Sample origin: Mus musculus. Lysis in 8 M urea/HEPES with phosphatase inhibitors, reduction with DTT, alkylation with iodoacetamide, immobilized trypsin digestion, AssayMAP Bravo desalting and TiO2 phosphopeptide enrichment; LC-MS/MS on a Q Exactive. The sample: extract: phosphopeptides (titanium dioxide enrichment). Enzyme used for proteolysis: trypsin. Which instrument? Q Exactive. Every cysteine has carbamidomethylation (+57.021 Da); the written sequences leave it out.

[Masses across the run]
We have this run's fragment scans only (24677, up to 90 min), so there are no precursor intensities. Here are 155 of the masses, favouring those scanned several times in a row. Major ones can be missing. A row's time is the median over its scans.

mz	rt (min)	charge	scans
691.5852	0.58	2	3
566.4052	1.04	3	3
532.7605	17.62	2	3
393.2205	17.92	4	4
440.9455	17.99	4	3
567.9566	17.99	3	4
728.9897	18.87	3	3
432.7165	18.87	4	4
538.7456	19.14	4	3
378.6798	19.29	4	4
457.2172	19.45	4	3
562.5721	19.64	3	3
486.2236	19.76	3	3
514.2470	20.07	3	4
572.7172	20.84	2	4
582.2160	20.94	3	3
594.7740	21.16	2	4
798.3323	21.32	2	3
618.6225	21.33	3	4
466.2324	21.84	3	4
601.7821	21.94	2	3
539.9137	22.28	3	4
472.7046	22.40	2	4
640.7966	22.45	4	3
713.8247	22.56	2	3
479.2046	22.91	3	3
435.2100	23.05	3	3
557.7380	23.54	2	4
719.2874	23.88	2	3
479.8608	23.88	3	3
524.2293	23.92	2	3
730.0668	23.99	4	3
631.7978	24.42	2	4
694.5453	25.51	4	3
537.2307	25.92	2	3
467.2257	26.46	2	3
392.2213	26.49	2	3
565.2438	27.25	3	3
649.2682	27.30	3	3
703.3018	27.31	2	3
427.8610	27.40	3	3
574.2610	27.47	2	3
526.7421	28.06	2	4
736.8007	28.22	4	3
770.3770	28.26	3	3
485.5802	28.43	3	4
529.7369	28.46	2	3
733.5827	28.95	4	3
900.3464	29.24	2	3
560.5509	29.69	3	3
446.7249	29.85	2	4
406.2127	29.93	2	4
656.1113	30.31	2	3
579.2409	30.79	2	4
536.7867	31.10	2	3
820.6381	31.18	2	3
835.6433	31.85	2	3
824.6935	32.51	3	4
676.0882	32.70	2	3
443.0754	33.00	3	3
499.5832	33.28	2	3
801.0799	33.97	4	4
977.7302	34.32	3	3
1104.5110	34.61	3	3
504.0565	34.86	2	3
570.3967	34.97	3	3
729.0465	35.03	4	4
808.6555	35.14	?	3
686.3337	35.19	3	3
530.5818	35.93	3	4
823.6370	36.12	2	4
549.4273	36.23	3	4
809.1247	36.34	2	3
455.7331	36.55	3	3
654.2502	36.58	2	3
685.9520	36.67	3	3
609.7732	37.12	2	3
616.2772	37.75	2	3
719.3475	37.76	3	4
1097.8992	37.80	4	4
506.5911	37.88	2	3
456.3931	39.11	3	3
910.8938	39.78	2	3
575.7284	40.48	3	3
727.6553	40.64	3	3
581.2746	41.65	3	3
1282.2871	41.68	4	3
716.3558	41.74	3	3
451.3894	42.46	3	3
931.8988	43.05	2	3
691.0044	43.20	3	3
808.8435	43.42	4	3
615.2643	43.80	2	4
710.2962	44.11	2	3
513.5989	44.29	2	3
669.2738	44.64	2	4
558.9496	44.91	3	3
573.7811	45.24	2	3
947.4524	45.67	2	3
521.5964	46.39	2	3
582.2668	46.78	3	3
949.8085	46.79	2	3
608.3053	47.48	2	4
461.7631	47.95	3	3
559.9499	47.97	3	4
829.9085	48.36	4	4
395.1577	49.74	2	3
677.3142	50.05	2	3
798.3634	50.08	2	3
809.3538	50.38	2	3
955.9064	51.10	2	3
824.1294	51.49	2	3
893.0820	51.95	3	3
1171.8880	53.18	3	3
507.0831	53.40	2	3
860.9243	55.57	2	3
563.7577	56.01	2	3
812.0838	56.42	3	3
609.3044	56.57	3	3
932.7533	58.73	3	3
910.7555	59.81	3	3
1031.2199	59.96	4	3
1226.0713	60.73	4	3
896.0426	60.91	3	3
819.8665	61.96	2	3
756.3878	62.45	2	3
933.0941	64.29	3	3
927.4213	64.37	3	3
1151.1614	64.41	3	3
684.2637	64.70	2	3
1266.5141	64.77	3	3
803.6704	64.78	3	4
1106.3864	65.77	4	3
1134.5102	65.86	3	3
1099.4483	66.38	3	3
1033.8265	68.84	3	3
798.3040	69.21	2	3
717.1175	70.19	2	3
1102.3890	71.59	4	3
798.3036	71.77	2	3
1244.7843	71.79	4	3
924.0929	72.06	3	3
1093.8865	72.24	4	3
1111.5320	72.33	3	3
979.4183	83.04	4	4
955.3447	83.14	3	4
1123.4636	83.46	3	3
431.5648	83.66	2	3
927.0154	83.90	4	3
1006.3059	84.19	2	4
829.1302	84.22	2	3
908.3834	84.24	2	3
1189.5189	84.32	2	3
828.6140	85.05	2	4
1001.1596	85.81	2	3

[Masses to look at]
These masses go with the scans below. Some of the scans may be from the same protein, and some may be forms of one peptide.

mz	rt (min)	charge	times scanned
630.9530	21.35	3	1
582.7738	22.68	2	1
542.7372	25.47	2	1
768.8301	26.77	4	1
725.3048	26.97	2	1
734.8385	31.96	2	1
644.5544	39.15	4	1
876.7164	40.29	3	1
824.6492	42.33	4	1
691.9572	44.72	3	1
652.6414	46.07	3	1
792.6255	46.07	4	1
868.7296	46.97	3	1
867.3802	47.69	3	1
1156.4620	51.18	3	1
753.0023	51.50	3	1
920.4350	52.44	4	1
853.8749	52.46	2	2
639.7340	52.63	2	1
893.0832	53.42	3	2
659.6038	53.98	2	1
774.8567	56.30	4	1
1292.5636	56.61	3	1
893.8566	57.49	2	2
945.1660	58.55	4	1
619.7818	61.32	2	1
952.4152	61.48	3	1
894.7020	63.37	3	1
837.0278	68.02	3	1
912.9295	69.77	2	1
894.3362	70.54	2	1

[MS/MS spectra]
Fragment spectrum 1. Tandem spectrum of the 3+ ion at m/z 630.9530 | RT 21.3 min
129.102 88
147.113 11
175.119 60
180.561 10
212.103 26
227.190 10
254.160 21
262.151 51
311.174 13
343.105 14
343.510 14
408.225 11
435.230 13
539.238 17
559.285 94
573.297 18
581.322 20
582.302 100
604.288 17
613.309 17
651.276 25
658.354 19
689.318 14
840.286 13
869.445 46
Sequence: S(ph)RSTSKS(ph)KPNVPAESR [0.15]; alternatively S(ph)RSTS(ph)KSKPNVPAESR [0.15]; alternatively S(ph)RS(ph)TSKSKPNVPAESR [0.10]; alternatively SRSTS(ph)KS(ph)KPNVPAESR [0.10]
Same sequence; the site is what is uncertain.
Source protein: Serine/arginine-rich splicing factor 4 (Srsf4, Q8VE97), if the peptide is right
Fragment annotation for the first candidate:
ion	m/z
y1	175.119
y2	262.151
internal PNV	311.174
internal PNVP	408.225
y8(2+)	435.230
y5	559.285
y6	658.354
y8	869.445

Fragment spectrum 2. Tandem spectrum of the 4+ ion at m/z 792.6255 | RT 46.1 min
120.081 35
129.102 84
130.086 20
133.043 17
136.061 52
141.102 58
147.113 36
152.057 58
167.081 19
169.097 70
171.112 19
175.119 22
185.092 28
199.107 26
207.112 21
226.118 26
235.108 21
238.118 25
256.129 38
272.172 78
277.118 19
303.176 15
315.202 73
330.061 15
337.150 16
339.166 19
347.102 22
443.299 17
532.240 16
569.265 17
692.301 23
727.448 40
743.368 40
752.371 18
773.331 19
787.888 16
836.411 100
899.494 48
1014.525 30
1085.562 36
Sequence: TPSS(ph)PSKSPASFEIPASTTEADGDGLNKPAK [0.35]; alternatively TPSSPSKS(ph)PASFEIPASTTEADGDGLNKPAK [0.30]; alternatively TPSSPS(ph)KSPASFEIPASTTEADGDGLNKPAK [0.10]; alternatively TPSSPSKSPAS(ph)FEIPASTTEADGDGLNKPAK [0.05]
Same sequence; the site is what is uncertain.
Source protein: Transforming acidic coiled-coil-containing protein 2 (Tacc2, Q9JJG0), if the peptide is right
Fragment annotation for the first candidate:
ion	m/z
imm. F	120.081
y1-H2O	129.102
y1-NH3	130.086
internal PA-CO	141.102
y1	147.113
internal PS-H2O	167.081
internal PA	169.097
a2	171.112
internal PS	185.092
b2	199.107
internal SF-CO	207.112
internal SF	235.108
internal SPA-H2O	238.118
internal SPA	256.129
internal FE	277.118
y3	315.202
y4	443.299
internal PASFE	532.240
b13(2+)	692.301
y7	727.448
y15-H2O(2+)	743.368
y15(2+)	752.371
y16(2+)	787.888
y17(2+)	836.411
y9	899.494
y10	1014.525
y11	1085.562

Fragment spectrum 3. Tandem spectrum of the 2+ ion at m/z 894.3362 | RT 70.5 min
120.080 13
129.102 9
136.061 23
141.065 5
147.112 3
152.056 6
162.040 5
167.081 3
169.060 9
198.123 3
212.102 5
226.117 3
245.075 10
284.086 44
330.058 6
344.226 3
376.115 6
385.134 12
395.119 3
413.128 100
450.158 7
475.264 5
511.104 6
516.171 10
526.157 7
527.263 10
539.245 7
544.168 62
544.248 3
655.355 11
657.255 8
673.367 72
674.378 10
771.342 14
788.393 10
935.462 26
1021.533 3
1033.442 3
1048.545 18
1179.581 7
Sequence: (ac)-S(ph)GDEMIFDPTMS(ph)KK [0.90]; alternatively (ac)-S(ph)GDEMIFDPT(ph)MSKK [0.05]
Same sequence; the site is what is uncertain.
Source protein: Eukaryotic translation initiation factor 2 subunit 2 (Eif2s2, Q99L45)
Fragment annotation for the first candidate:
ion	m/z
imm. F	120.080
y1-H2O	129.102
y1	147.112
b2-H3PO4	169.060
internal DE	245.075
b3-H3PO4	284.086
y3-H3PO4	344.226
internal DEM	376.115
b4-H3PO4	413.128
y4-H3PO4	475.264
b4	511.104
b5-H3PO4	544.168
b6-H3PO4	657.255
y6-H3PO4	673.367
y6	771.342
y7-H3PO4	788.393
y8-H3PO4	935.462
y8	1033.442
y9-H3PO4	1048.545
y10-H3PO4	1179.581

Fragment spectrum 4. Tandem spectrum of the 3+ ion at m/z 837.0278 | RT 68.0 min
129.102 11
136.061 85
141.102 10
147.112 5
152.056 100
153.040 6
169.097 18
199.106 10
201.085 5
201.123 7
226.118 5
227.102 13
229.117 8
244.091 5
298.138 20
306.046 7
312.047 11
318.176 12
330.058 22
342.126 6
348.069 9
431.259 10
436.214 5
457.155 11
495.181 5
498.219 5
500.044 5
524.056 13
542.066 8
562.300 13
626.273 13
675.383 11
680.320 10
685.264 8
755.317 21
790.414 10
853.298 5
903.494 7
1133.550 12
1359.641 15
Sequence: IES(ph)DAQEPAEPEDDLDIMLGNK [0.99]
Source protein: Eukaryotic translation initiation factor 2 subunit 2 (Eif2s2, Q99L45)
Fragment annotation:
ion	m/z
y1-H2O	129.102
y1	147.112
internal EPA	298.138
y3	318.176
internal PED	342.126
y4	431.259
internal PEDD	457.155
b5-H3PO4	498.219
y5	562.300
b6-H3PO4	626.273
y6	675.383
y12(2+)	680.320
internal PEDDLD	685.264
b7-H3PO4	755.317
y7	790.414
b7	853.298
y8	903.494
y10	1133.550
y12	1359.641

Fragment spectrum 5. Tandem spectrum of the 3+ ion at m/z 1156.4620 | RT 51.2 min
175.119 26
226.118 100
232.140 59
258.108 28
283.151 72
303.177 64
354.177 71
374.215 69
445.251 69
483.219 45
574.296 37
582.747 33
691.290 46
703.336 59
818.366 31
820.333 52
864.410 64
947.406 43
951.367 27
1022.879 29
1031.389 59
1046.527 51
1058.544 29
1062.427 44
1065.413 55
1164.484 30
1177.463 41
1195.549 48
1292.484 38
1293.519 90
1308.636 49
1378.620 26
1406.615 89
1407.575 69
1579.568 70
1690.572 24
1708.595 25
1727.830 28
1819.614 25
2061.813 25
Sequence: RGS(ph)PGGVEMNVELPQQEGDDDDDEDEEAAAGR [0.99]
Source protein: BLOC-1-related complex subunit 6 (Borcs6, Q9D6W8)
Fragment annotation:
ion	m/z
y1	175.119
internal PQ	226.118
y2	232.140
internal QE	258.108
b3-H3PO4	283.151
y3	303.177
internal PQQ	354.177
y4	374.215
y5	445.251
internal PQQE	483.219
y6	574.296
b11(2+)	582.747
b7	691.290
y7	703.336
y8	818.366
b8	820.333
y9	947.406
b9	951.367
y19-NH3(2+)	1022.879
y19(2+)	1031.389
y10	1062.427
b10	1065.413
b11	1164.484
y11	1177.463
b12-H3PO4	1195.549
y12	1292.484
b12	1293.519
b13-H3PO4	1308.636
a13	1378.620
b13	1406.615
y15	1579.568
y16	1708.595

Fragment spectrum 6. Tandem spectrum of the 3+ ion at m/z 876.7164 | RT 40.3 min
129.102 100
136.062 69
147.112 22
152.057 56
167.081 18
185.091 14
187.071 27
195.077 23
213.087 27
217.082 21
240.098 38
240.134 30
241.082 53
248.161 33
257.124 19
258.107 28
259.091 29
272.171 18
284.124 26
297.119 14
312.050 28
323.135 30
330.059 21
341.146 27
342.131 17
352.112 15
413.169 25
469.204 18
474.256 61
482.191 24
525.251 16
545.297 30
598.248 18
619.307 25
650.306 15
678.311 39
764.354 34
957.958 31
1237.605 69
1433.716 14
Sequence: ETQQEPGEES(ph)PVPSEEHLAPETK [0.90]
Source protein: Transforming acidic coiled-coil-containing protein 2 (Tacc2, Q9JJG0)
Fragment annotation:
ion	m/z
y1-H2O	129.102
y1	147.112
b2-H2O	213.087
y2	248.161
internal EPG	284.124
b3-H2O	341.146
b3-NH3	342.131
internal EPGE	413.169
b4-H2O	469.204
y4	474.256
y5	545.297
b5-H2O	598.248
y11(2+)	619.307
y18-H3PO4(2+)	957.958
y11	1237.605
y13	1433.716

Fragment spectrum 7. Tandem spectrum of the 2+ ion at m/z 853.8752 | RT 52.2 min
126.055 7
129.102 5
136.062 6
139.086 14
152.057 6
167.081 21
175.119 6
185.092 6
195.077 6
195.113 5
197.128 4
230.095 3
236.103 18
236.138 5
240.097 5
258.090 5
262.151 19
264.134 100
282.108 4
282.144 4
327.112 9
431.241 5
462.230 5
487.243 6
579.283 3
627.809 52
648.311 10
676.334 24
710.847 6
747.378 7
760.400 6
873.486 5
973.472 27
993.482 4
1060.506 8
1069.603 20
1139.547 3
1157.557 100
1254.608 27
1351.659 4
Sequence: STS(ph)PPPSPEVWAESR [0.90]
Source protein: Dematin (Dmtn, Q9WV69)
Fragment annotation:
ion	m/z
internal PS-H2O	167.081
y1	175.119
internal PS	185.092
internal PP	195.113
y2	262.151
internal PPS-H2O	264.134
internal PPS	282.144
y4	462.230
y8(2+)	487.243
y10(2+)	579.283
y11(2+)	627.809
y5	648.311
y12(2+)	676.334
y13-H3PO4(2+)	710.847
y6	747.378
y8	973.472
y9	1060.506
y10-H2O	1139.547
y10	1157.557
y11	1254.608
y12	1351.659

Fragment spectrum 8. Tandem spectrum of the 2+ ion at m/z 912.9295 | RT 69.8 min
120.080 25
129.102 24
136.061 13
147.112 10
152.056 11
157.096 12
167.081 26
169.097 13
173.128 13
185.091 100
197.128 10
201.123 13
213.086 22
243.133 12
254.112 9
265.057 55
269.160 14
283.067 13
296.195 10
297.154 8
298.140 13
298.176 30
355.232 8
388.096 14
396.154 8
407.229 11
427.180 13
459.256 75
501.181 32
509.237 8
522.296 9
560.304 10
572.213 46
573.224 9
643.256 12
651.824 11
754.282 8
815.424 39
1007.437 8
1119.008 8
Sequence: (pyro)-QLLSPSSFS(ph)PSATPSQK [0.50]; alternatively (pyro)-QLLS(ph)PSSFSPSATPSQK [0.20]; alternatively (pyro)-QLLSPSS(ph)FSPSATPSQK [0.10]; alternatively (pyro)-QLLSPS(ph)SFSPSATPSQK [0.10]
Same sequence; the site is what is uncertain.
Source protein: DNA polymerase alpha subunit B (Pola2, P33611)
Fragment annotation for the first candidate:
ion	m/z
imm. F	120.080
y1-H2O	129.102
y1	147.112
a2	197.128
internal LSP	298.176
b4-H2O	407.229
y4	459.256
b5	522.296
y5	560.304
y13-H3PO4(2+)	651.824
y8	815.424

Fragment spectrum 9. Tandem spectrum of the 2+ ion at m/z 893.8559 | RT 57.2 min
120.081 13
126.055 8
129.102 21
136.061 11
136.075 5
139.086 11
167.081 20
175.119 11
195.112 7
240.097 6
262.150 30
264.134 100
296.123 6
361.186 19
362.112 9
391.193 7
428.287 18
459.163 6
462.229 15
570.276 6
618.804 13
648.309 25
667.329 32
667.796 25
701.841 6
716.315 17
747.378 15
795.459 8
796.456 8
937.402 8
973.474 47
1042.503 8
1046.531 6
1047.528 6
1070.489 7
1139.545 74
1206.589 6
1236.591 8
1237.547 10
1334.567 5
Against scan 7, this peptide measures about 79.96 Da heavier. The peaks in common include scan 7's y1, y2, y4, y5, y6 and y8. Moved by the same mass, divided by the ion's charge: that scan's y11 to 1334.567, y11(2+) to 667.796, y12(2+) to 716.315.
Sequence: STS(ph)PPPS(ph)PEVWAESR [0.60]; alternatively S(ph)TSPPPS(ph)PEVWAESR [0.25]; alternatively ST(ph)SPPPS(ph)PEVWAESR [0.15]
Same sequence; the site is what is uncertain.
Source protein: Dematin (Dmtn, Q9WV69)
Fragment annotation for the first candidate:
ion	m/z
y1	175.119
internal PP	195.112
y2	262.150
internal S(ph)PP	362.112
y3	391.193
internal S(ph)PPP	459.163
y4	462.229
y10-H3PO4(2+)	570.276
y11-H3PO4(2+)	618.804
y5	648.309
y12-H3PO4(2+)	667.329
y11(2+)	667.796
y12(2+)	716.315
y6	747.378
y8	973.474
y9-H3PO4	1042.503
y10-H3PO4	1139.545
y11-H3PO4	1236.591
y11	1334.567

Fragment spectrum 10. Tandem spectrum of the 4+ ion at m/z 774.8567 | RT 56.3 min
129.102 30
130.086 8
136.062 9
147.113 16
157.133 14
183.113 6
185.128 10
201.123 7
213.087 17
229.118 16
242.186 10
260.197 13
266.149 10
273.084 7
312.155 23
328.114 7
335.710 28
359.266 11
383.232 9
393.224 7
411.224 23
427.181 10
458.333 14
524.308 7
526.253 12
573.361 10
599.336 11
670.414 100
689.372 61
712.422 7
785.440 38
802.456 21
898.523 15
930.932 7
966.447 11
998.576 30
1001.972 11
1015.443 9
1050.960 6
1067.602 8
Sequence: IKEEVLS(ph)ES(ph)ETEAHQDAAALDPDVVIK [0.50]; alternatively IKEEVLS(ph)ESET(ph)EAHQDAAALDPDVVIK [0.20]; alternatively IKEEVLSES(ph)ET(ph)EAHQDAAALDPDVVIK [0.15]
Same sequence; the site is what is uncertain.
Source protein: Anaphase-promoting complex subunit 4 (Anapc4, Q91W96)
Fragment annotation for the first candidate:
ion	m/z
y1-H2O	129.102
y1-NH3	130.086
y1	147.113
internal AL-CO	157.133
internal AL	185.128
internal EV-CO	201.123
internal DP	213.087
internal EV	229.118
b2	242.186
y2	260.197
internal PDV	312.155
internal DPD	328.114
y6(2+)	335.710
y3	359.266
y7(2+)	393.224
internal PDVV	411.224
internal DPDV	427.181
y4	458.333
internal PDVVI	524.308
y5	573.361
b5	599.336
y6	670.414
b6	712.422
y7	785.440
y8	898.523
b18-H3PO4(2+)	1015.443
b19-H3PO4(2+)	1050.960

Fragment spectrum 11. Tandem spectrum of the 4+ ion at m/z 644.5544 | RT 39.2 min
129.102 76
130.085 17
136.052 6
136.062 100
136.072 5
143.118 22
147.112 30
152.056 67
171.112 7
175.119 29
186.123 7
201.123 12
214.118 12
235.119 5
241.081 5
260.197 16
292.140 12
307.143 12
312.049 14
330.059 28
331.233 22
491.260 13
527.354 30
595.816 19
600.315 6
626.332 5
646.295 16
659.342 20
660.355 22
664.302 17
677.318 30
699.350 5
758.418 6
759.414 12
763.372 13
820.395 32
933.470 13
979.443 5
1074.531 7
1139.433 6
Sequence: GPHPSSTVGLEEDSGKESSS(ph)PVALK [0.55]; alternatively GPHPSSTVGLEEDSGKESS(ph)SPVALK [0.20]; alternatively GPHPSSTVGLEEDSGKES(ph)SSPVALK [0.10]
Same sequence; the site is what is uncertain.
Source protein: Pleckstrin homology domain-containing family G member 3 (Plekhg3, Q4VAC9)
Fragment annotation for the first candidate:
ion	m/z
y1-H2O	129.102
y1-NH3	130.085
y1	147.112
y2	260.197
b3	292.140
y3	331.233
y5	527.354
b7-H2O	646.295
b7	664.302
b8	763.372
b9	820.395
b10	933.470
y9-H2O	979.443

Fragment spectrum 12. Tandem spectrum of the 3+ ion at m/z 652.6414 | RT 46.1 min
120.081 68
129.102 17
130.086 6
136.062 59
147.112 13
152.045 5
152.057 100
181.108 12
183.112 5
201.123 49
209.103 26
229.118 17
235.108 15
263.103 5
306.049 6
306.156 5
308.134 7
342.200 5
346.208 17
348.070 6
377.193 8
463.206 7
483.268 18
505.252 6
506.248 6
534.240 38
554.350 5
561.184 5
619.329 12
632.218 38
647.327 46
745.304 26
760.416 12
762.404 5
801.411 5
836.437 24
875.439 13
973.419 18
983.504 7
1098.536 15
Sequence: HAGS(ph)AGALLDFGQPAHAQK [0.99]
Source protein: Pleckstrin homology domain-containing family G member 3 (Plekhg3, Q4VAC9)
Fragment annotation:
ion	m/z
imm. F	120.081
y1-H2O	129.102
y1-NH3	130.086
y1	147.112
a2	181.108
internal LD-CO	201.123
b2	209.103
internal LD	229.118
internal DF-CO	235.108
internal DF	263.103
internal PAH	306.156
internal LLD	342.200
y3	346.208
internal PAHA	377.193
b6-H3PO4	463.206
y4	483.268
internal PAHAQ	505.252
b7-H3PO4	534.240
b6	561.184
b7	632.218
b8-H3PO4	647.327
b8	745.304
b9-H3PO4	760.416
y15(2+)	762.404
y8	836.437
b10-H3PO4	875.439
b10	973.419
y9	983.504
y10	1098.536

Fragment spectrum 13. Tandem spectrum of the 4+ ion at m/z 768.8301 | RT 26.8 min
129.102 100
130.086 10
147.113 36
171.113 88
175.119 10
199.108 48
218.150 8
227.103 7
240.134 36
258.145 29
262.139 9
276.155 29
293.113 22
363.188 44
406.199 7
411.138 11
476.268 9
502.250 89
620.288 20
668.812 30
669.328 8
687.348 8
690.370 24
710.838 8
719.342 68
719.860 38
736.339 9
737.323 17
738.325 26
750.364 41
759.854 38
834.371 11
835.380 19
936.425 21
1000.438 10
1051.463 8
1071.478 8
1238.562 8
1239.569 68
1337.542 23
Sequence: unidentified

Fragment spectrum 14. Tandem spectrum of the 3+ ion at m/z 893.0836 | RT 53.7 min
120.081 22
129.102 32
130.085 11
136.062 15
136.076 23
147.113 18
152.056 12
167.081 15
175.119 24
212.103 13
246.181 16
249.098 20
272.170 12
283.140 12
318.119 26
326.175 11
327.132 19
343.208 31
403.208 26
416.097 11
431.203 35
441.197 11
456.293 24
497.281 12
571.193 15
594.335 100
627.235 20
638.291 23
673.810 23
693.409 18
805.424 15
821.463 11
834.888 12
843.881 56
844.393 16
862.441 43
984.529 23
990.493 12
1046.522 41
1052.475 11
Sequence: (pyro)-QHS(ph)LPSSEHLGTDGALYQVPPQPR [0.90]
Source protein: NCK-interacting protein with SH3 domain (Nckipsd, Q9ESJ4)
Fragment annotation:
ion	m/z
imm. Y	136.076
y1	175.119
b2	249.098
y2	272.170
b3-H3PO4	318.119
b3	416.097
b4-H3PO4	431.203
y4	497.281
y5	594.335
y6	693.409
y7	821.463
y8	984.529

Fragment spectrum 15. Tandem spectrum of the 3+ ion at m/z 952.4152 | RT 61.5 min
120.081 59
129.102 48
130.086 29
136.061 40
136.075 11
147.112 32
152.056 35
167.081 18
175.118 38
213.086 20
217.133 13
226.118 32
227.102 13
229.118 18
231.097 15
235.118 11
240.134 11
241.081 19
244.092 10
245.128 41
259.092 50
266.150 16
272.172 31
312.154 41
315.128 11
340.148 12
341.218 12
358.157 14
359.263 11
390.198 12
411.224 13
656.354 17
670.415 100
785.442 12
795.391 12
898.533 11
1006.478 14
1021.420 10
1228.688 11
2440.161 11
Sequence: EEVLS(ph)ES(ph)ETEAHQDAAALDPDVVIK [0.60]; alternatively EEVLS(ph)ESET(ph)EAHQDAAALDPDVVIK [0.20]; alternatively EEVLSES(ph)ET(ph)EAHQDAAALDPDVVIK [0.05]
Same sequence; the site is what is uncertain.
Source protein: Anaphase-promoting complex subunit 4 (Anapc4, Q91W96)
Fragment annotation for the first candidate:
ion	m/z
y1-H2O	129.102
y1-NH3	130.086
y1	147.112
a2	231.097
b2-H2O	241.081
b2	259.092
internal PDV	312.154
internal QDA	315.128
b3-H2O	340.148
b3	358.157
y3	359.263
internal PDVV	411.224
y6	670.415
y7	785.442
y8	898.533

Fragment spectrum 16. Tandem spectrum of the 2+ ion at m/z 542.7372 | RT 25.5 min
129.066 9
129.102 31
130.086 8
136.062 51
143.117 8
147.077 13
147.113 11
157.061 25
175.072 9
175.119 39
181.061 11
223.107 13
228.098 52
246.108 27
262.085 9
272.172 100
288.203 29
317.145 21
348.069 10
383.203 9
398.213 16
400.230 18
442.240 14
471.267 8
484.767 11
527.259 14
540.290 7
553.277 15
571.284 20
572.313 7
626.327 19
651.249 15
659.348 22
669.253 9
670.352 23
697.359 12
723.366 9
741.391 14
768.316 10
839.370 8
Sequence: SSAAVETS(ph)PR [0.95]
Source protein: Pleckstrin homology domain-containing family G member 3 (Plekhg3, Q4VAC9)
Fragment annotation:
ion	m/z
a2	147.077
b2-H2O	157.061
b2	175.072
y1	175.119
b3-H2O	228.098
b3	246.108
y2	272.172
b4	317.145
y4-H3PO4	442.240
y5-H3PO4	571.284
y5-H2O	651.249
y5	669.253
y6-H3PO4	670.352
y7-H3PO4	741.391
y6	768.316
y7	839.370

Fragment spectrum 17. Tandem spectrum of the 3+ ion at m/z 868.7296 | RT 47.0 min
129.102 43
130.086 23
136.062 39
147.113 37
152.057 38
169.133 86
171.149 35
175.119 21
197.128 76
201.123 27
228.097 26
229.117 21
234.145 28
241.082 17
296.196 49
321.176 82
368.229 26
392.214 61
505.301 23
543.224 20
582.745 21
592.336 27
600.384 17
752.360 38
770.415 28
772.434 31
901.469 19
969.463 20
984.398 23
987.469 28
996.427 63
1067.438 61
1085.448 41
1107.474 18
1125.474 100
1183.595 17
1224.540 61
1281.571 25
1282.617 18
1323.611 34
Sequence: KGS(ph)ISSTQDTPVVVEEDCSLASSK [0.35]; alternatively KGSIS(ph)STQDTPVVVEEDCSLASSK [0.30]; alternatively KGSISS(ph)TQDTPVVVEEDCSLASSK [0.20]; alternatively KGSISST(ph)QDTPVVVEEDCSLASSK [0.10]
Same sequence; the site is what is uncertain.
Source protein: Membrane-associated phosphatidylinositol transfer protein 3 (Pitpnm3, Q3UHE1)
Fragment annotation for the first candidate:
ion	m/z
y1-H2O	129.102
y1-NH3	130.086
y1	147.113
internal PV-CO	169.133
internal PV	197.128
internal IS	201.123
internal VE	229.117
y2	234.145
internal PVV	296.196
y3	321.176
b4-H3PO4	368.229
y4	392.214
y5	505.301
b10(2+)	543.224
b11-H2O(2+)	582.745
y6	592.336
y7	752.360
b9	984.398
b10-H3PO4	987.469
y9	996.427
b10-H2O	1067.438
b10	1085.448
y10-H2O	1107.474
y10	1125.474
b12-H3PO4	1183.595
y11	1224.540
b12	1281.571
y12	1323.611

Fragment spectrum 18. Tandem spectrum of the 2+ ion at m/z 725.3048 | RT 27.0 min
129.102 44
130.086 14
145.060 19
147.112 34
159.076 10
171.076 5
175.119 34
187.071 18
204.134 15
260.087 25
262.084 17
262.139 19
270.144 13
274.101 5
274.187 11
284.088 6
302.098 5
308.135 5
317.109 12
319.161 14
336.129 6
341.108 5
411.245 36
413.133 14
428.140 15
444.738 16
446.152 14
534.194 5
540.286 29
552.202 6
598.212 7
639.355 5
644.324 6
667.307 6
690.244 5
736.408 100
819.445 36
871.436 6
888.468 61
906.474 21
Sequence: SGDGEST(ph)PVEHVR [0.90]; alternatively SGDGES(ph)TPVEHVR [0.05]
Same sequence; the site is what is uncertain.
Source protein: Cytoplasmic FMR1-interacting protein 1 (Cyfip1, Q7TMB8)
Fragment annotation for the first candidate:
ion	m/z
b2	145.060
internal GE-CO	159.076
y1	175.119
internal GE	187.071
b3	260.087
internal GES	274.101
y2	274.187
internal DGE-H2O	284.088
internal DGE	302.098
b4	317.109
y3	411.245
b5-H2O	428.140
b5	446.152
y4	540.286
y5	639.355
y6	736.408
y7-H3PO4	819.445
y8-H3PO4	906.474

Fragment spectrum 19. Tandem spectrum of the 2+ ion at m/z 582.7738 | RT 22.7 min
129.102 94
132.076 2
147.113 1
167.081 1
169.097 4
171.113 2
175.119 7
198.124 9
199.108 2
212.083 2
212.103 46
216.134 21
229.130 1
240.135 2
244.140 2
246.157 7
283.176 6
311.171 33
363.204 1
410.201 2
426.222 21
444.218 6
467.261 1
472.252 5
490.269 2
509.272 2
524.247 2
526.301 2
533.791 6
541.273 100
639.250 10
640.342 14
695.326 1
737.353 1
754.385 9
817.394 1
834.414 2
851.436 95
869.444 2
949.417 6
Sequence: SKPNVPAES(ph)R [0.99]
Source protein: Serine/arginine-rich splicing factor 4 (Srsf4, Q8VE97)
Fragment annotation:
ion	m/z
internal PA	169.097
y1	175.119
b2-H2O	198.124
b2-NH3	199.108
internal PN	212.103
b2	216.134
y2-H3PO4	244.140
internal PNV	311.171
b4-NH3	410.201
y8-H3PO4(2+)	426.222
y4-H3PO4	444.218
y9-H3PO4(2+)	490.269
b5-NH3	509.272
b5	526.301
p-H3PO4(2+)	533.791
y5-H3PO4	541.273
y5	639.250
y6-H3PO4	640.342
y7-H3PO4	754.385
y8-H3PO4	851.436
y8	949.417

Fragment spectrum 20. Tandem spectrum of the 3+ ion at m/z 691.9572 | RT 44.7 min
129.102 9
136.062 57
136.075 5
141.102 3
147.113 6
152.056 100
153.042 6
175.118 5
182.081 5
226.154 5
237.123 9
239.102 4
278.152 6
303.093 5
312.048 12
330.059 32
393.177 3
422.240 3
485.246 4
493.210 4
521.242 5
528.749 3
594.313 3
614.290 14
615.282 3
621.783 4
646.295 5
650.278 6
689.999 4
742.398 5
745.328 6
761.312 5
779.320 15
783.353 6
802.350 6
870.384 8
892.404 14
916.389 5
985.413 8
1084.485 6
Sequence: NRDVEMGNS(ph)VIEENEMK [0.99]
Source protein: Excitatory amino acid transporter 1 (Slc1a3, P56564)
Fragment annotation:
ion	m/z
y1-H2O	129.102
y1	147.113
y2	278.152
b4	485.246
b9-H3PO4(2+)	493.210
y4	521.242
b5	614.290
y5	650.278
b6	745.328
y6-H2O	761.312
y6	779.320
b7	802.350
y7	892.404
b8	916.389
b9-H3PO4	985.413
b10-H3PO4	1084.485

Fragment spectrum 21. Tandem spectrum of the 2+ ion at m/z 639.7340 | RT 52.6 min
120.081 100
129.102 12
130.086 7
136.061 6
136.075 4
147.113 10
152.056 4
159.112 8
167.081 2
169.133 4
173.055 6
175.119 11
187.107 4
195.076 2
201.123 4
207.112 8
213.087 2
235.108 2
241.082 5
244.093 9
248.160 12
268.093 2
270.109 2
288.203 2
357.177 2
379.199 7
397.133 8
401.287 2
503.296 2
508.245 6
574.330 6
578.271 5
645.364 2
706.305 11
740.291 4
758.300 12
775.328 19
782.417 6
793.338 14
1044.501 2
Sequence: (pyro)-QEFSS(ph)EEMTK [0.85]; alternatively (pyro)-QEFS(ph)SEEMTK [0.15]
Same sequence; the site is what is uncertain.
Source protein: Vascular cell adhesion protein 1 (Vcam1, P29533)
Fragment annotation for the first candidate:
ion	m/z
imm. F	120.081
y1-H2O	129.102
y1-NH3	130.086
y1	147.113
internal FS-CO	207.112
a2	213.087
internal FS	235.108
b2	241.082
y2	248.160
y3	379.199
y4	508.245
y6-H3PO4	706.305
y7-H3PO4	793.338

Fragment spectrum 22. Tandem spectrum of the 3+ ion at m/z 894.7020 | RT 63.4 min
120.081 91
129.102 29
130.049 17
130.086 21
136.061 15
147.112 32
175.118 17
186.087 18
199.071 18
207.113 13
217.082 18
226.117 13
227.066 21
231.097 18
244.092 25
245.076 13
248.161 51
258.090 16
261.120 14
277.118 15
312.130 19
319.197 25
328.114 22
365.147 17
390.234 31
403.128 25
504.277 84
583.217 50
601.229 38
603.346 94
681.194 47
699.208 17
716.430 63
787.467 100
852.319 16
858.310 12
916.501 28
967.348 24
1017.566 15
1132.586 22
Sequence: MSDS(ph)PTPCSGSSFEDTEALVNAATK [0.80]; alternatively MS(ph)DSPTPCSGSSFEDTEALVNAATK [0.15]
Same sequence; the site is what is uncertain.
Source protein: Transforming acidic coiled-coil-containing protein 2 (Tacc2, Q9JJG0)
Fragment annotation for the first candidate:
ion	m/z
imm. F	120.081
y1-H2O	129.102
y1-NH3	130.086
y1	147.112
internal NA	186.087
internal DT-H2O	199.071
internal DT	217.082
internal ED-H2O	227.066
internal TE	231.097
internal ED	245.076
y2	248.161
internal PC	258.090
internal FE	277.118
y3	319.197
y4	390.234
b4-H3PO4	403.128
y5	504.277
b6-H3PO4	601.229
y6	603.346
b6-H2O	681.194
b6	699.208
y7	716.430
y8	787.467
b8-H3PO4	858.310
y9	916.501
y10	1017.566
y11	1132.586

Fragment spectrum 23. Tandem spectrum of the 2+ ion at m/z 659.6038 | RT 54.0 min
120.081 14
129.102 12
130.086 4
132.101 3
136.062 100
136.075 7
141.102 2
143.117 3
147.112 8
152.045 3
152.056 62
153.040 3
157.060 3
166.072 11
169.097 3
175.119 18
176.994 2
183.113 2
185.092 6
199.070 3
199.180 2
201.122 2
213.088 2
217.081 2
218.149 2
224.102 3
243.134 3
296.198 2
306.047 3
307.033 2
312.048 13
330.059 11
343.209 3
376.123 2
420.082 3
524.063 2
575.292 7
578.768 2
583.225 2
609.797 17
Sequence: no reliable match

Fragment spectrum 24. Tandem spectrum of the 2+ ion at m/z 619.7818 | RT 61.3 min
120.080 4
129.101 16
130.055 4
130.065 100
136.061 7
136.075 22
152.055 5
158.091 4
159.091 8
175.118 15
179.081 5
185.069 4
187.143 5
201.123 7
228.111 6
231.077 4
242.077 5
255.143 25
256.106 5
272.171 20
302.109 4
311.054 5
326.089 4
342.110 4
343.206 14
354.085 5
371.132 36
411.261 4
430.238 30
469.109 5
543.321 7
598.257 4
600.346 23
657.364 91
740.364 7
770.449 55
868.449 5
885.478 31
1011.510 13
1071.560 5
Sequence: S(ph)WDLGGISAPR [0.99]
Source protein: PH and SEC7 domain-containing protein 1 (Psd, Q5DTT2)
Fragment annotation:
ion	m/z
y1-NH3	158.091
imm. W	159.091
y1	175.118
internal IS	201.123
y2-NH3	255.143
b2-H3PO4	256.106
y2	272.171
a2	326.089
y3	343.206
b2	354.085
b3-H3PO4	371.132
y4	430.238
b3	469.109
y5	543.321
b6-H3PO4	598.257
y6	600.346
y7	657.364
y8	770.449
y9-NH3	868.449
y9	885.478
y10	1071.560

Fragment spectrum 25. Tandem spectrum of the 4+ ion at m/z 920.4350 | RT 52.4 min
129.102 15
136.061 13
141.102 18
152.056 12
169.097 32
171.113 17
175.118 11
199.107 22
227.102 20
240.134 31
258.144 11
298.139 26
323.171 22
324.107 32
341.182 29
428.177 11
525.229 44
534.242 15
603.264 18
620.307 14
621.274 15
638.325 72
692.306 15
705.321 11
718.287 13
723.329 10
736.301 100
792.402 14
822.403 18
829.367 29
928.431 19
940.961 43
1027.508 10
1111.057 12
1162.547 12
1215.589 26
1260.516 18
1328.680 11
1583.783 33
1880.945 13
Sequence: RS(ph)PLSDPPSQDPTPAATPEAPSAISTVVHATDEEK [0.90]
Source protein: Transforming acidic coiled-coil-containing protein 2 (Tacc2, Q9JJG0)
Fragment annotation:
ion	m/z
y1-H2O	129.102
internal PA-CO	141.102
internal PA	169.097
internal PT-CO	171.113
internal PT	199.107
internal PE	227.102
internal PAA	240.134
y2-H2O	258.144
internal PEA	298.139
b2	324.107
internal TPAA	341.182
internal PSQD	428.177
internal PPSQD	525.229
b4	534.242
b5-H2O	603.264
b5	621.274
b6-H3PO4	638.325
y6	692.306
b6-H2O	718.287
b6	736.301
y15(2+)	792.402
y7	829.367
y8	928.431
y18(2+)	940.961
y9	1027.508
y22(2+)	1111.057
b11-H3PO4	1162.547
y11	1215.589
b11	1260.516
y12	1328.680
y15	1583.783
y18	1880.945

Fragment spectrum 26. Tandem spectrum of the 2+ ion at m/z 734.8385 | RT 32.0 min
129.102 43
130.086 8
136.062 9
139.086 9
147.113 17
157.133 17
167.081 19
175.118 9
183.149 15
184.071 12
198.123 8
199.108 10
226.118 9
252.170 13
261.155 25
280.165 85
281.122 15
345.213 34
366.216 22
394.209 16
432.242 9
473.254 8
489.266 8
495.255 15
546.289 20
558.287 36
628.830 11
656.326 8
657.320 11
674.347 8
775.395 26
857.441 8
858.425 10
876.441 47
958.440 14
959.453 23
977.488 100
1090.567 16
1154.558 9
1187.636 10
Sequence: GGS(ph)PLTTTQGGSPTK [0.99]
Source protein: Catenin delta-2 (Ctnnd2, O35927)
Fragment annotation:
ion	m/z
y1-H2O	129.102
y1-NH3	130.086
y1	147.113
b3-H3PO4	184.071
internal PT	199.108
b4-H3PO4	281.122
y3	345.213
b5-H3PO4	394.209
y4	432.242
y5	489.266
b6-H3PO4	495.255
y6	546.289
y13-H3PO4(2+)	628.830
y7-NH3	657.320
y7	674.347
y8	775.395
y9-H2O	858.425
y9	876.441
y10	977.488
y11	1090.567
y12	1187.636

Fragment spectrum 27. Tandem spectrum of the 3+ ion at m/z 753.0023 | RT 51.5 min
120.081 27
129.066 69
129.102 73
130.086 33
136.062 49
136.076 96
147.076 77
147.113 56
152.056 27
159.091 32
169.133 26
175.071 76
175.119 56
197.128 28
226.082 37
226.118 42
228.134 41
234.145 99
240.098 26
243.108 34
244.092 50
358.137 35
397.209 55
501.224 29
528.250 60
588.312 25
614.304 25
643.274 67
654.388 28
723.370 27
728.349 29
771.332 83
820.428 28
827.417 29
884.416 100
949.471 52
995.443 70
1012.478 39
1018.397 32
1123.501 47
Sequence: SSSS(ph)PQHLNVQQLQDMYSK [0.75]; alternatively SSS(ph)SPQHLNVQQLQDMYSK [0.20]
Same sequence; the site is what is uncertain.
Source protein: Potassium voltage-gated channel subfamily B member 1 (Kcnb1, Q03717)
Fragment annotation for the first candidate:
ion	m/z
y1-H2O	129.102
y1-NH3	130.086
imm. Y	136.076
a2	147.076
y1	147.113
b2	175.071
internal PQ	226.118
internal LN	228.134
y2	234.145
b3-H2O	244.092
y3	397.209
y4	528.250
y5	643.274
y6	771.332
y7	884.416
y16-H3PO4(2+)	949.471
y8-NH3	995.443
y8	1012.478
b9	1018.397
y9-NH3	1123.501

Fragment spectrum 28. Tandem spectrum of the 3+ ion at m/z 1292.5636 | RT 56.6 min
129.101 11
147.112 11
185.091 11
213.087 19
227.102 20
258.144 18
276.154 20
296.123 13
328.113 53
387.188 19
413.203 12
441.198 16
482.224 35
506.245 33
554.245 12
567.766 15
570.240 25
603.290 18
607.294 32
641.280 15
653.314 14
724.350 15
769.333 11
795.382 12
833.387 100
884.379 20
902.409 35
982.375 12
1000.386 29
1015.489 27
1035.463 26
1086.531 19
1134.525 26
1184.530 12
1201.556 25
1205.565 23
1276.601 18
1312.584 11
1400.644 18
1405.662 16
Sequence: APSPEPPTEEVAAETNSTPDDLEAQDALS(ph)PETTEEK [0.90]
Source protein: NCK-interacting protein with SH3 domain (Nckipsd, Q9ESJ4)
Fragment annotation:
ion	m/z
y1-H2O	129.101
y1	147.112
internal PS	185.091
internal PD	213.087
internal PE	227.102
y2-H2O	258.144
y2	276.154
internal PDD	328.113
y3-H2O	387.188
internal PDDL	441.198
b5	482.224
y4	506.245
internal PPTEE	554.245
internal PDDLE	570.240
y5	607.294
internal PDDLEA	641.280
internal PPTEEV	653.314
y7	833.387
y8-H3PO4	902.409
y8-H2O	982.375
y8	1000.386
y9-H3PO4	1015.489
b10	1035.463
y10-H3PO4	1086.531
b11	1134.525
y11-H3PO4	1201.556
b12	1205.565
b13	1276.601
y13-H3PO4	1400.644
b14	1405.662

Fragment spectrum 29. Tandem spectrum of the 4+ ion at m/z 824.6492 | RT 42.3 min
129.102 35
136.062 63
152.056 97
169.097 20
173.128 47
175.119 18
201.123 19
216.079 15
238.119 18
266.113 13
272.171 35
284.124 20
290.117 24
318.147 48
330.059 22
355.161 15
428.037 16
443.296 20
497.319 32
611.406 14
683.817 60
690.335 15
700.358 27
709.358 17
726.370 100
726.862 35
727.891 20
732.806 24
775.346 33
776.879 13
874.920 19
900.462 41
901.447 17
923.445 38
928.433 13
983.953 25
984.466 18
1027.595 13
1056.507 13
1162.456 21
Sequence: T(ph)PSSPSKSPASFEIPASTTEADGDGLNKPAKK [0.20]; alternatively TPSS(ph)PSKSPASFEIPASTTEADGDGLNKPAKK [0.20]; alternatively TPSSPSKS(ph)PASFEIPASTTEADGDGLNKPAKK [0.10]; alternatively TPS(ph)SPSKSPASFEIPASTTEADGDGLNKPAKK [0.05]
Same sequence; the site is what is uncertain.
Source protein: Transforming acidic coiled-coil-containing protein 2 (Tacc2, Q9JJG0), if the peptide is right
Fragment annotation for the first candidate:
ion	m/z
y1-H2O	129.102
b4-H3PO4	355.161
y4	443.296
y18(2+)	900.462
y10	1027.595

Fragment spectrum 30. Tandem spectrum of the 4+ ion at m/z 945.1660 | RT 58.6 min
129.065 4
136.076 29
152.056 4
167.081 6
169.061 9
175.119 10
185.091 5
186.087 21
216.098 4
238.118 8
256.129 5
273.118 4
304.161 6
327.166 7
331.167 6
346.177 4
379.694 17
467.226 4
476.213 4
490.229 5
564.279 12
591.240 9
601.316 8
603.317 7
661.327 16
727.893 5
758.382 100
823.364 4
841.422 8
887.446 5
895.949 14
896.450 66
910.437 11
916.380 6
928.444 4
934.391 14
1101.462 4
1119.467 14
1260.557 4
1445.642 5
Sequence: GQPGSAYDGTGQPSAAYLSMSQGAVANANST(ph)PPPYER [0.80]; alternatively GQPGSAYDGTGQPSAAYLSMSQGAVANANS(ph)TPPPYER [0.10]
Same sequence; the site is what is uncertain.
Source protein: RNA-binding protein 14 (Rbm14, Q8C2Q3)
Fragment annotation for the first candidate:
ion	m/z
internal GA	129.065
imm. Y	136.076
internal PS-H2O	167.081
b2-NH3	169.061
y1	175.119
internal PS	185.091
b2	186.087
internal SQ	216.098
internal PSA-H2O	238.118
internal PSA	256.129
internal SQG	273.118
y2	304.161
internal PSAA	327.166
y5(2+)	331.167
y6(2+)	379.694
y3	467.226
internal PGSAY	476.213
internal PSAAY	490.229
y4	564.279
internal PGSAYD	591.240
internal PSAAYL	603.317
y5	661.327
y6	758.382
y7-H3PO4	841.422
b10-H2O	916.380
y8-H3PO4	928.444
b10	934.391
b12-H2O	1101.462
b12	1119.467
b16	1445.642

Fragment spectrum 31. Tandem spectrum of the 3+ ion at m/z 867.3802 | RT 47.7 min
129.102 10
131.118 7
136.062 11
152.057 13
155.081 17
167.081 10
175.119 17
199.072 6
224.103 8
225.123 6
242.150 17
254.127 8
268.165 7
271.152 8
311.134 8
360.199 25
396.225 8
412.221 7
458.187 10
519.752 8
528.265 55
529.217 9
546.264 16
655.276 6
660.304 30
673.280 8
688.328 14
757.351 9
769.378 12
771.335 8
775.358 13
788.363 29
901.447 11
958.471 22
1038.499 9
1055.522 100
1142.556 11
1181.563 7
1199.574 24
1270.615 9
Sequence: LQSTEFS(ph)PSGSEAGSPGLQNGEGQR [0.40]; alternatively LQS(ph)TEFSPSGSEAGSPGLQNGEGQR [0.35]; alternatively LQST(ph)EFSPSGSEAGSPGLQNGEGQR [0.10]; alternatively LQSTEFSPS(ph)GSEAGSPGLQNGEGQR [0.05]
Same sequence; the site is what is uncertain.
Source protein: Dematin (Dmtn, Q9WV69)
Fragment annotation for the first candidate:
ion	m/z
internal PG	155.081
y1	175.119
b2-NH3	225.123
b2	242.150
internal PGL	268.165
y3	360.199
internal PGLQ	396.225
b4-H2O	412.221
internal PSGSE	458.187
y10-NH3(2+)	519.752
y10(2+)	528.265
y5	546.264
y6	660.304
b6-H2O	688.328
y7-NH3	771.335
b7-H3PO4	775.358
y7	788.363
y8	901.447
y9	958.471
y10-NH3	1038.499
y10	1055.522
y11	1142.556
y12-H2O	1181.563
y12	1199.574
y13	1270.615

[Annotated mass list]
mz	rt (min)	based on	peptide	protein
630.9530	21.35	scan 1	S(ph)RSTSKS(ph)KPNVPAESR (only a guess)	Srsf4, if the peptide is right
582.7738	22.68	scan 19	SKPNVPAES(ph)R	Srsf4
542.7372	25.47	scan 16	SSAAVETS(ph)PR	Plekhg3
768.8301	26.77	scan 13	not assigned	-
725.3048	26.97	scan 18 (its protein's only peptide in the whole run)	SGDGEST(ph)PVEHVR (site uncertain)	Cyfip1 (rests on one peptide)
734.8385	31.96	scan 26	GGS(ph)PLTTTQGGSPTK	Ctnnd2
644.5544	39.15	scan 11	GPHPSSTVGLEEDSGKESSS(ph)PVALK (site uncertain)	Plekhg3
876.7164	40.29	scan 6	ETQQEPGEES(ph)PVPSEEHLAPETK	Tacc2
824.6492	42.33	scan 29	T(ph)PSSPSKSPASFEIPASTTEADGDGLNKPAKK (only a guess)	Tacc2, if the peptide is right
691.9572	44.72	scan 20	NRDVEMGNS(ph)VIEENEMK	Slc1a3
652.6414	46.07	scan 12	HAGS(ph)AGALLDFGQPAHAQK	Plekhg3
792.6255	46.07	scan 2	TPSS(ph)PSKSPASFEIPASTTEADGDGLNKPAK (only a guess)	Tacc2, if the peptide is right
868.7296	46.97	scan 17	KGS(ph)ISSTQDTPVVVEEDCSLASSK (site uncertain)	Pitpnm3
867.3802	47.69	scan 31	LQSTEFS(ph)PSGSEAGSPGLQNGEGQR (site uncertain)	Dmtn
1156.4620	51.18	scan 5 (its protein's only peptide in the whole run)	RGS(ph)PGGVEMNVELPQQEGDDDDDEDEEAAAGR	Borcs6 (rests on one peptide)
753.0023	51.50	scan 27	SSSS(ph)PQHLNVQQLQDMYSK (site uncertain)	Kcnb1
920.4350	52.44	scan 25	RS(ph)PLSDPPSQDPTPAATPEAPSAISTVVHATDEEK	Tacc2
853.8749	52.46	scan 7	STS(ph)PPPSPEVWAESR	Dmtn
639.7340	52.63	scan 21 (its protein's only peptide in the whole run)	(pyro)-QEFSS(ph)EEMTK (site uncertain)	Vcam1 (rests on one peptide)
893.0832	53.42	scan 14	(pyro)-QHS(ph)LPSSEHLGTDGALYQVPPQPR	Nckipsd
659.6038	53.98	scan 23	not assigned	-
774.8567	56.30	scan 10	IKEEVLS(ph)ES(ph)ETEAHQDAAALDPDVVIK (site uncertain)	Anapc4
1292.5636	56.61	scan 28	APSPEPPTEEVAAETNSTPDDLEAQDALS(ph)PETTEEK	Nckipsd
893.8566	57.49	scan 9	STS(ph)PPPS(ph)PEVWAESR (site uncertain)	Dmtn
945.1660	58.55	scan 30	GQPGSAYDGTGQPSAAYLSMSQGAVANANST(ph)PPPYER (site uncertain)	Rbm14
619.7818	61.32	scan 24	S(ph)WDLGGISAPR	Psd
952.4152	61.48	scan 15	EEVLS(ph)ES(ph)ETEAHQDAAALDPDVVIK (site uncertain)	Anapc4
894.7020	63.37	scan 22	MSDS(ph)PTPCSGSSFEDTEALVNAATK (site uncertain)	Tacc2
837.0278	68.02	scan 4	IES(ph)DAQEPAEPEDDLDIMLGNK	Eif2s2
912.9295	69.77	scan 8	(pyro)-QLLSPSSFS(ph)PSATPSQK (site uncertain)	Pola2
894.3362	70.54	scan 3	(ac)-S(ph)GDEMIFDPTMS(ph)KK (site uncertain)	Eif2s2

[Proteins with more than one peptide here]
- Scans 3 and 4: 2 peptides of Eukaryotic translation initiation factor 2 subunit 2 (Eif2s2, Q99L45). These scans cover residues 2-15 and 103-124 of its 331 residues.
- Scans 6, 22 and 25: 3 peptides of Transforming acidic coiled-coil-containing protein 2 (Tacc2, Q9JJG0). These scans cover residues 345-367, 641-675 and 768-792 of its 1149 residues. Scans 2 and 29 may belong here too.
- Scans 7, 9 and 31: 2 peptides of Dematin (Dmtn, Q9WV69). These scans cover residues 90-104 and 301-325 of its 405 residues.
- Scans 10 and 15: 2 peptides of Anaphase-promoting complex subunit 4 (Anapc4, Q91W96). These scans cover residues 771-797 of its 807 residues.
- Scans 11, 12 and 16: 3 peptides of Pleckstrin homology domain-containing family G member 3 (Plekhg3, Q4VAC9). These scans cover residues 499-517, 1122-1131 and 1272-1296 of its 1341 residues.
- Scans 14 and 28: 2 peptides of NCK-interacting protein with SH3 domain (Nckipsd, Q9ESJ4). These scans cover residues 145-168 and 258-293 of its 714 residues.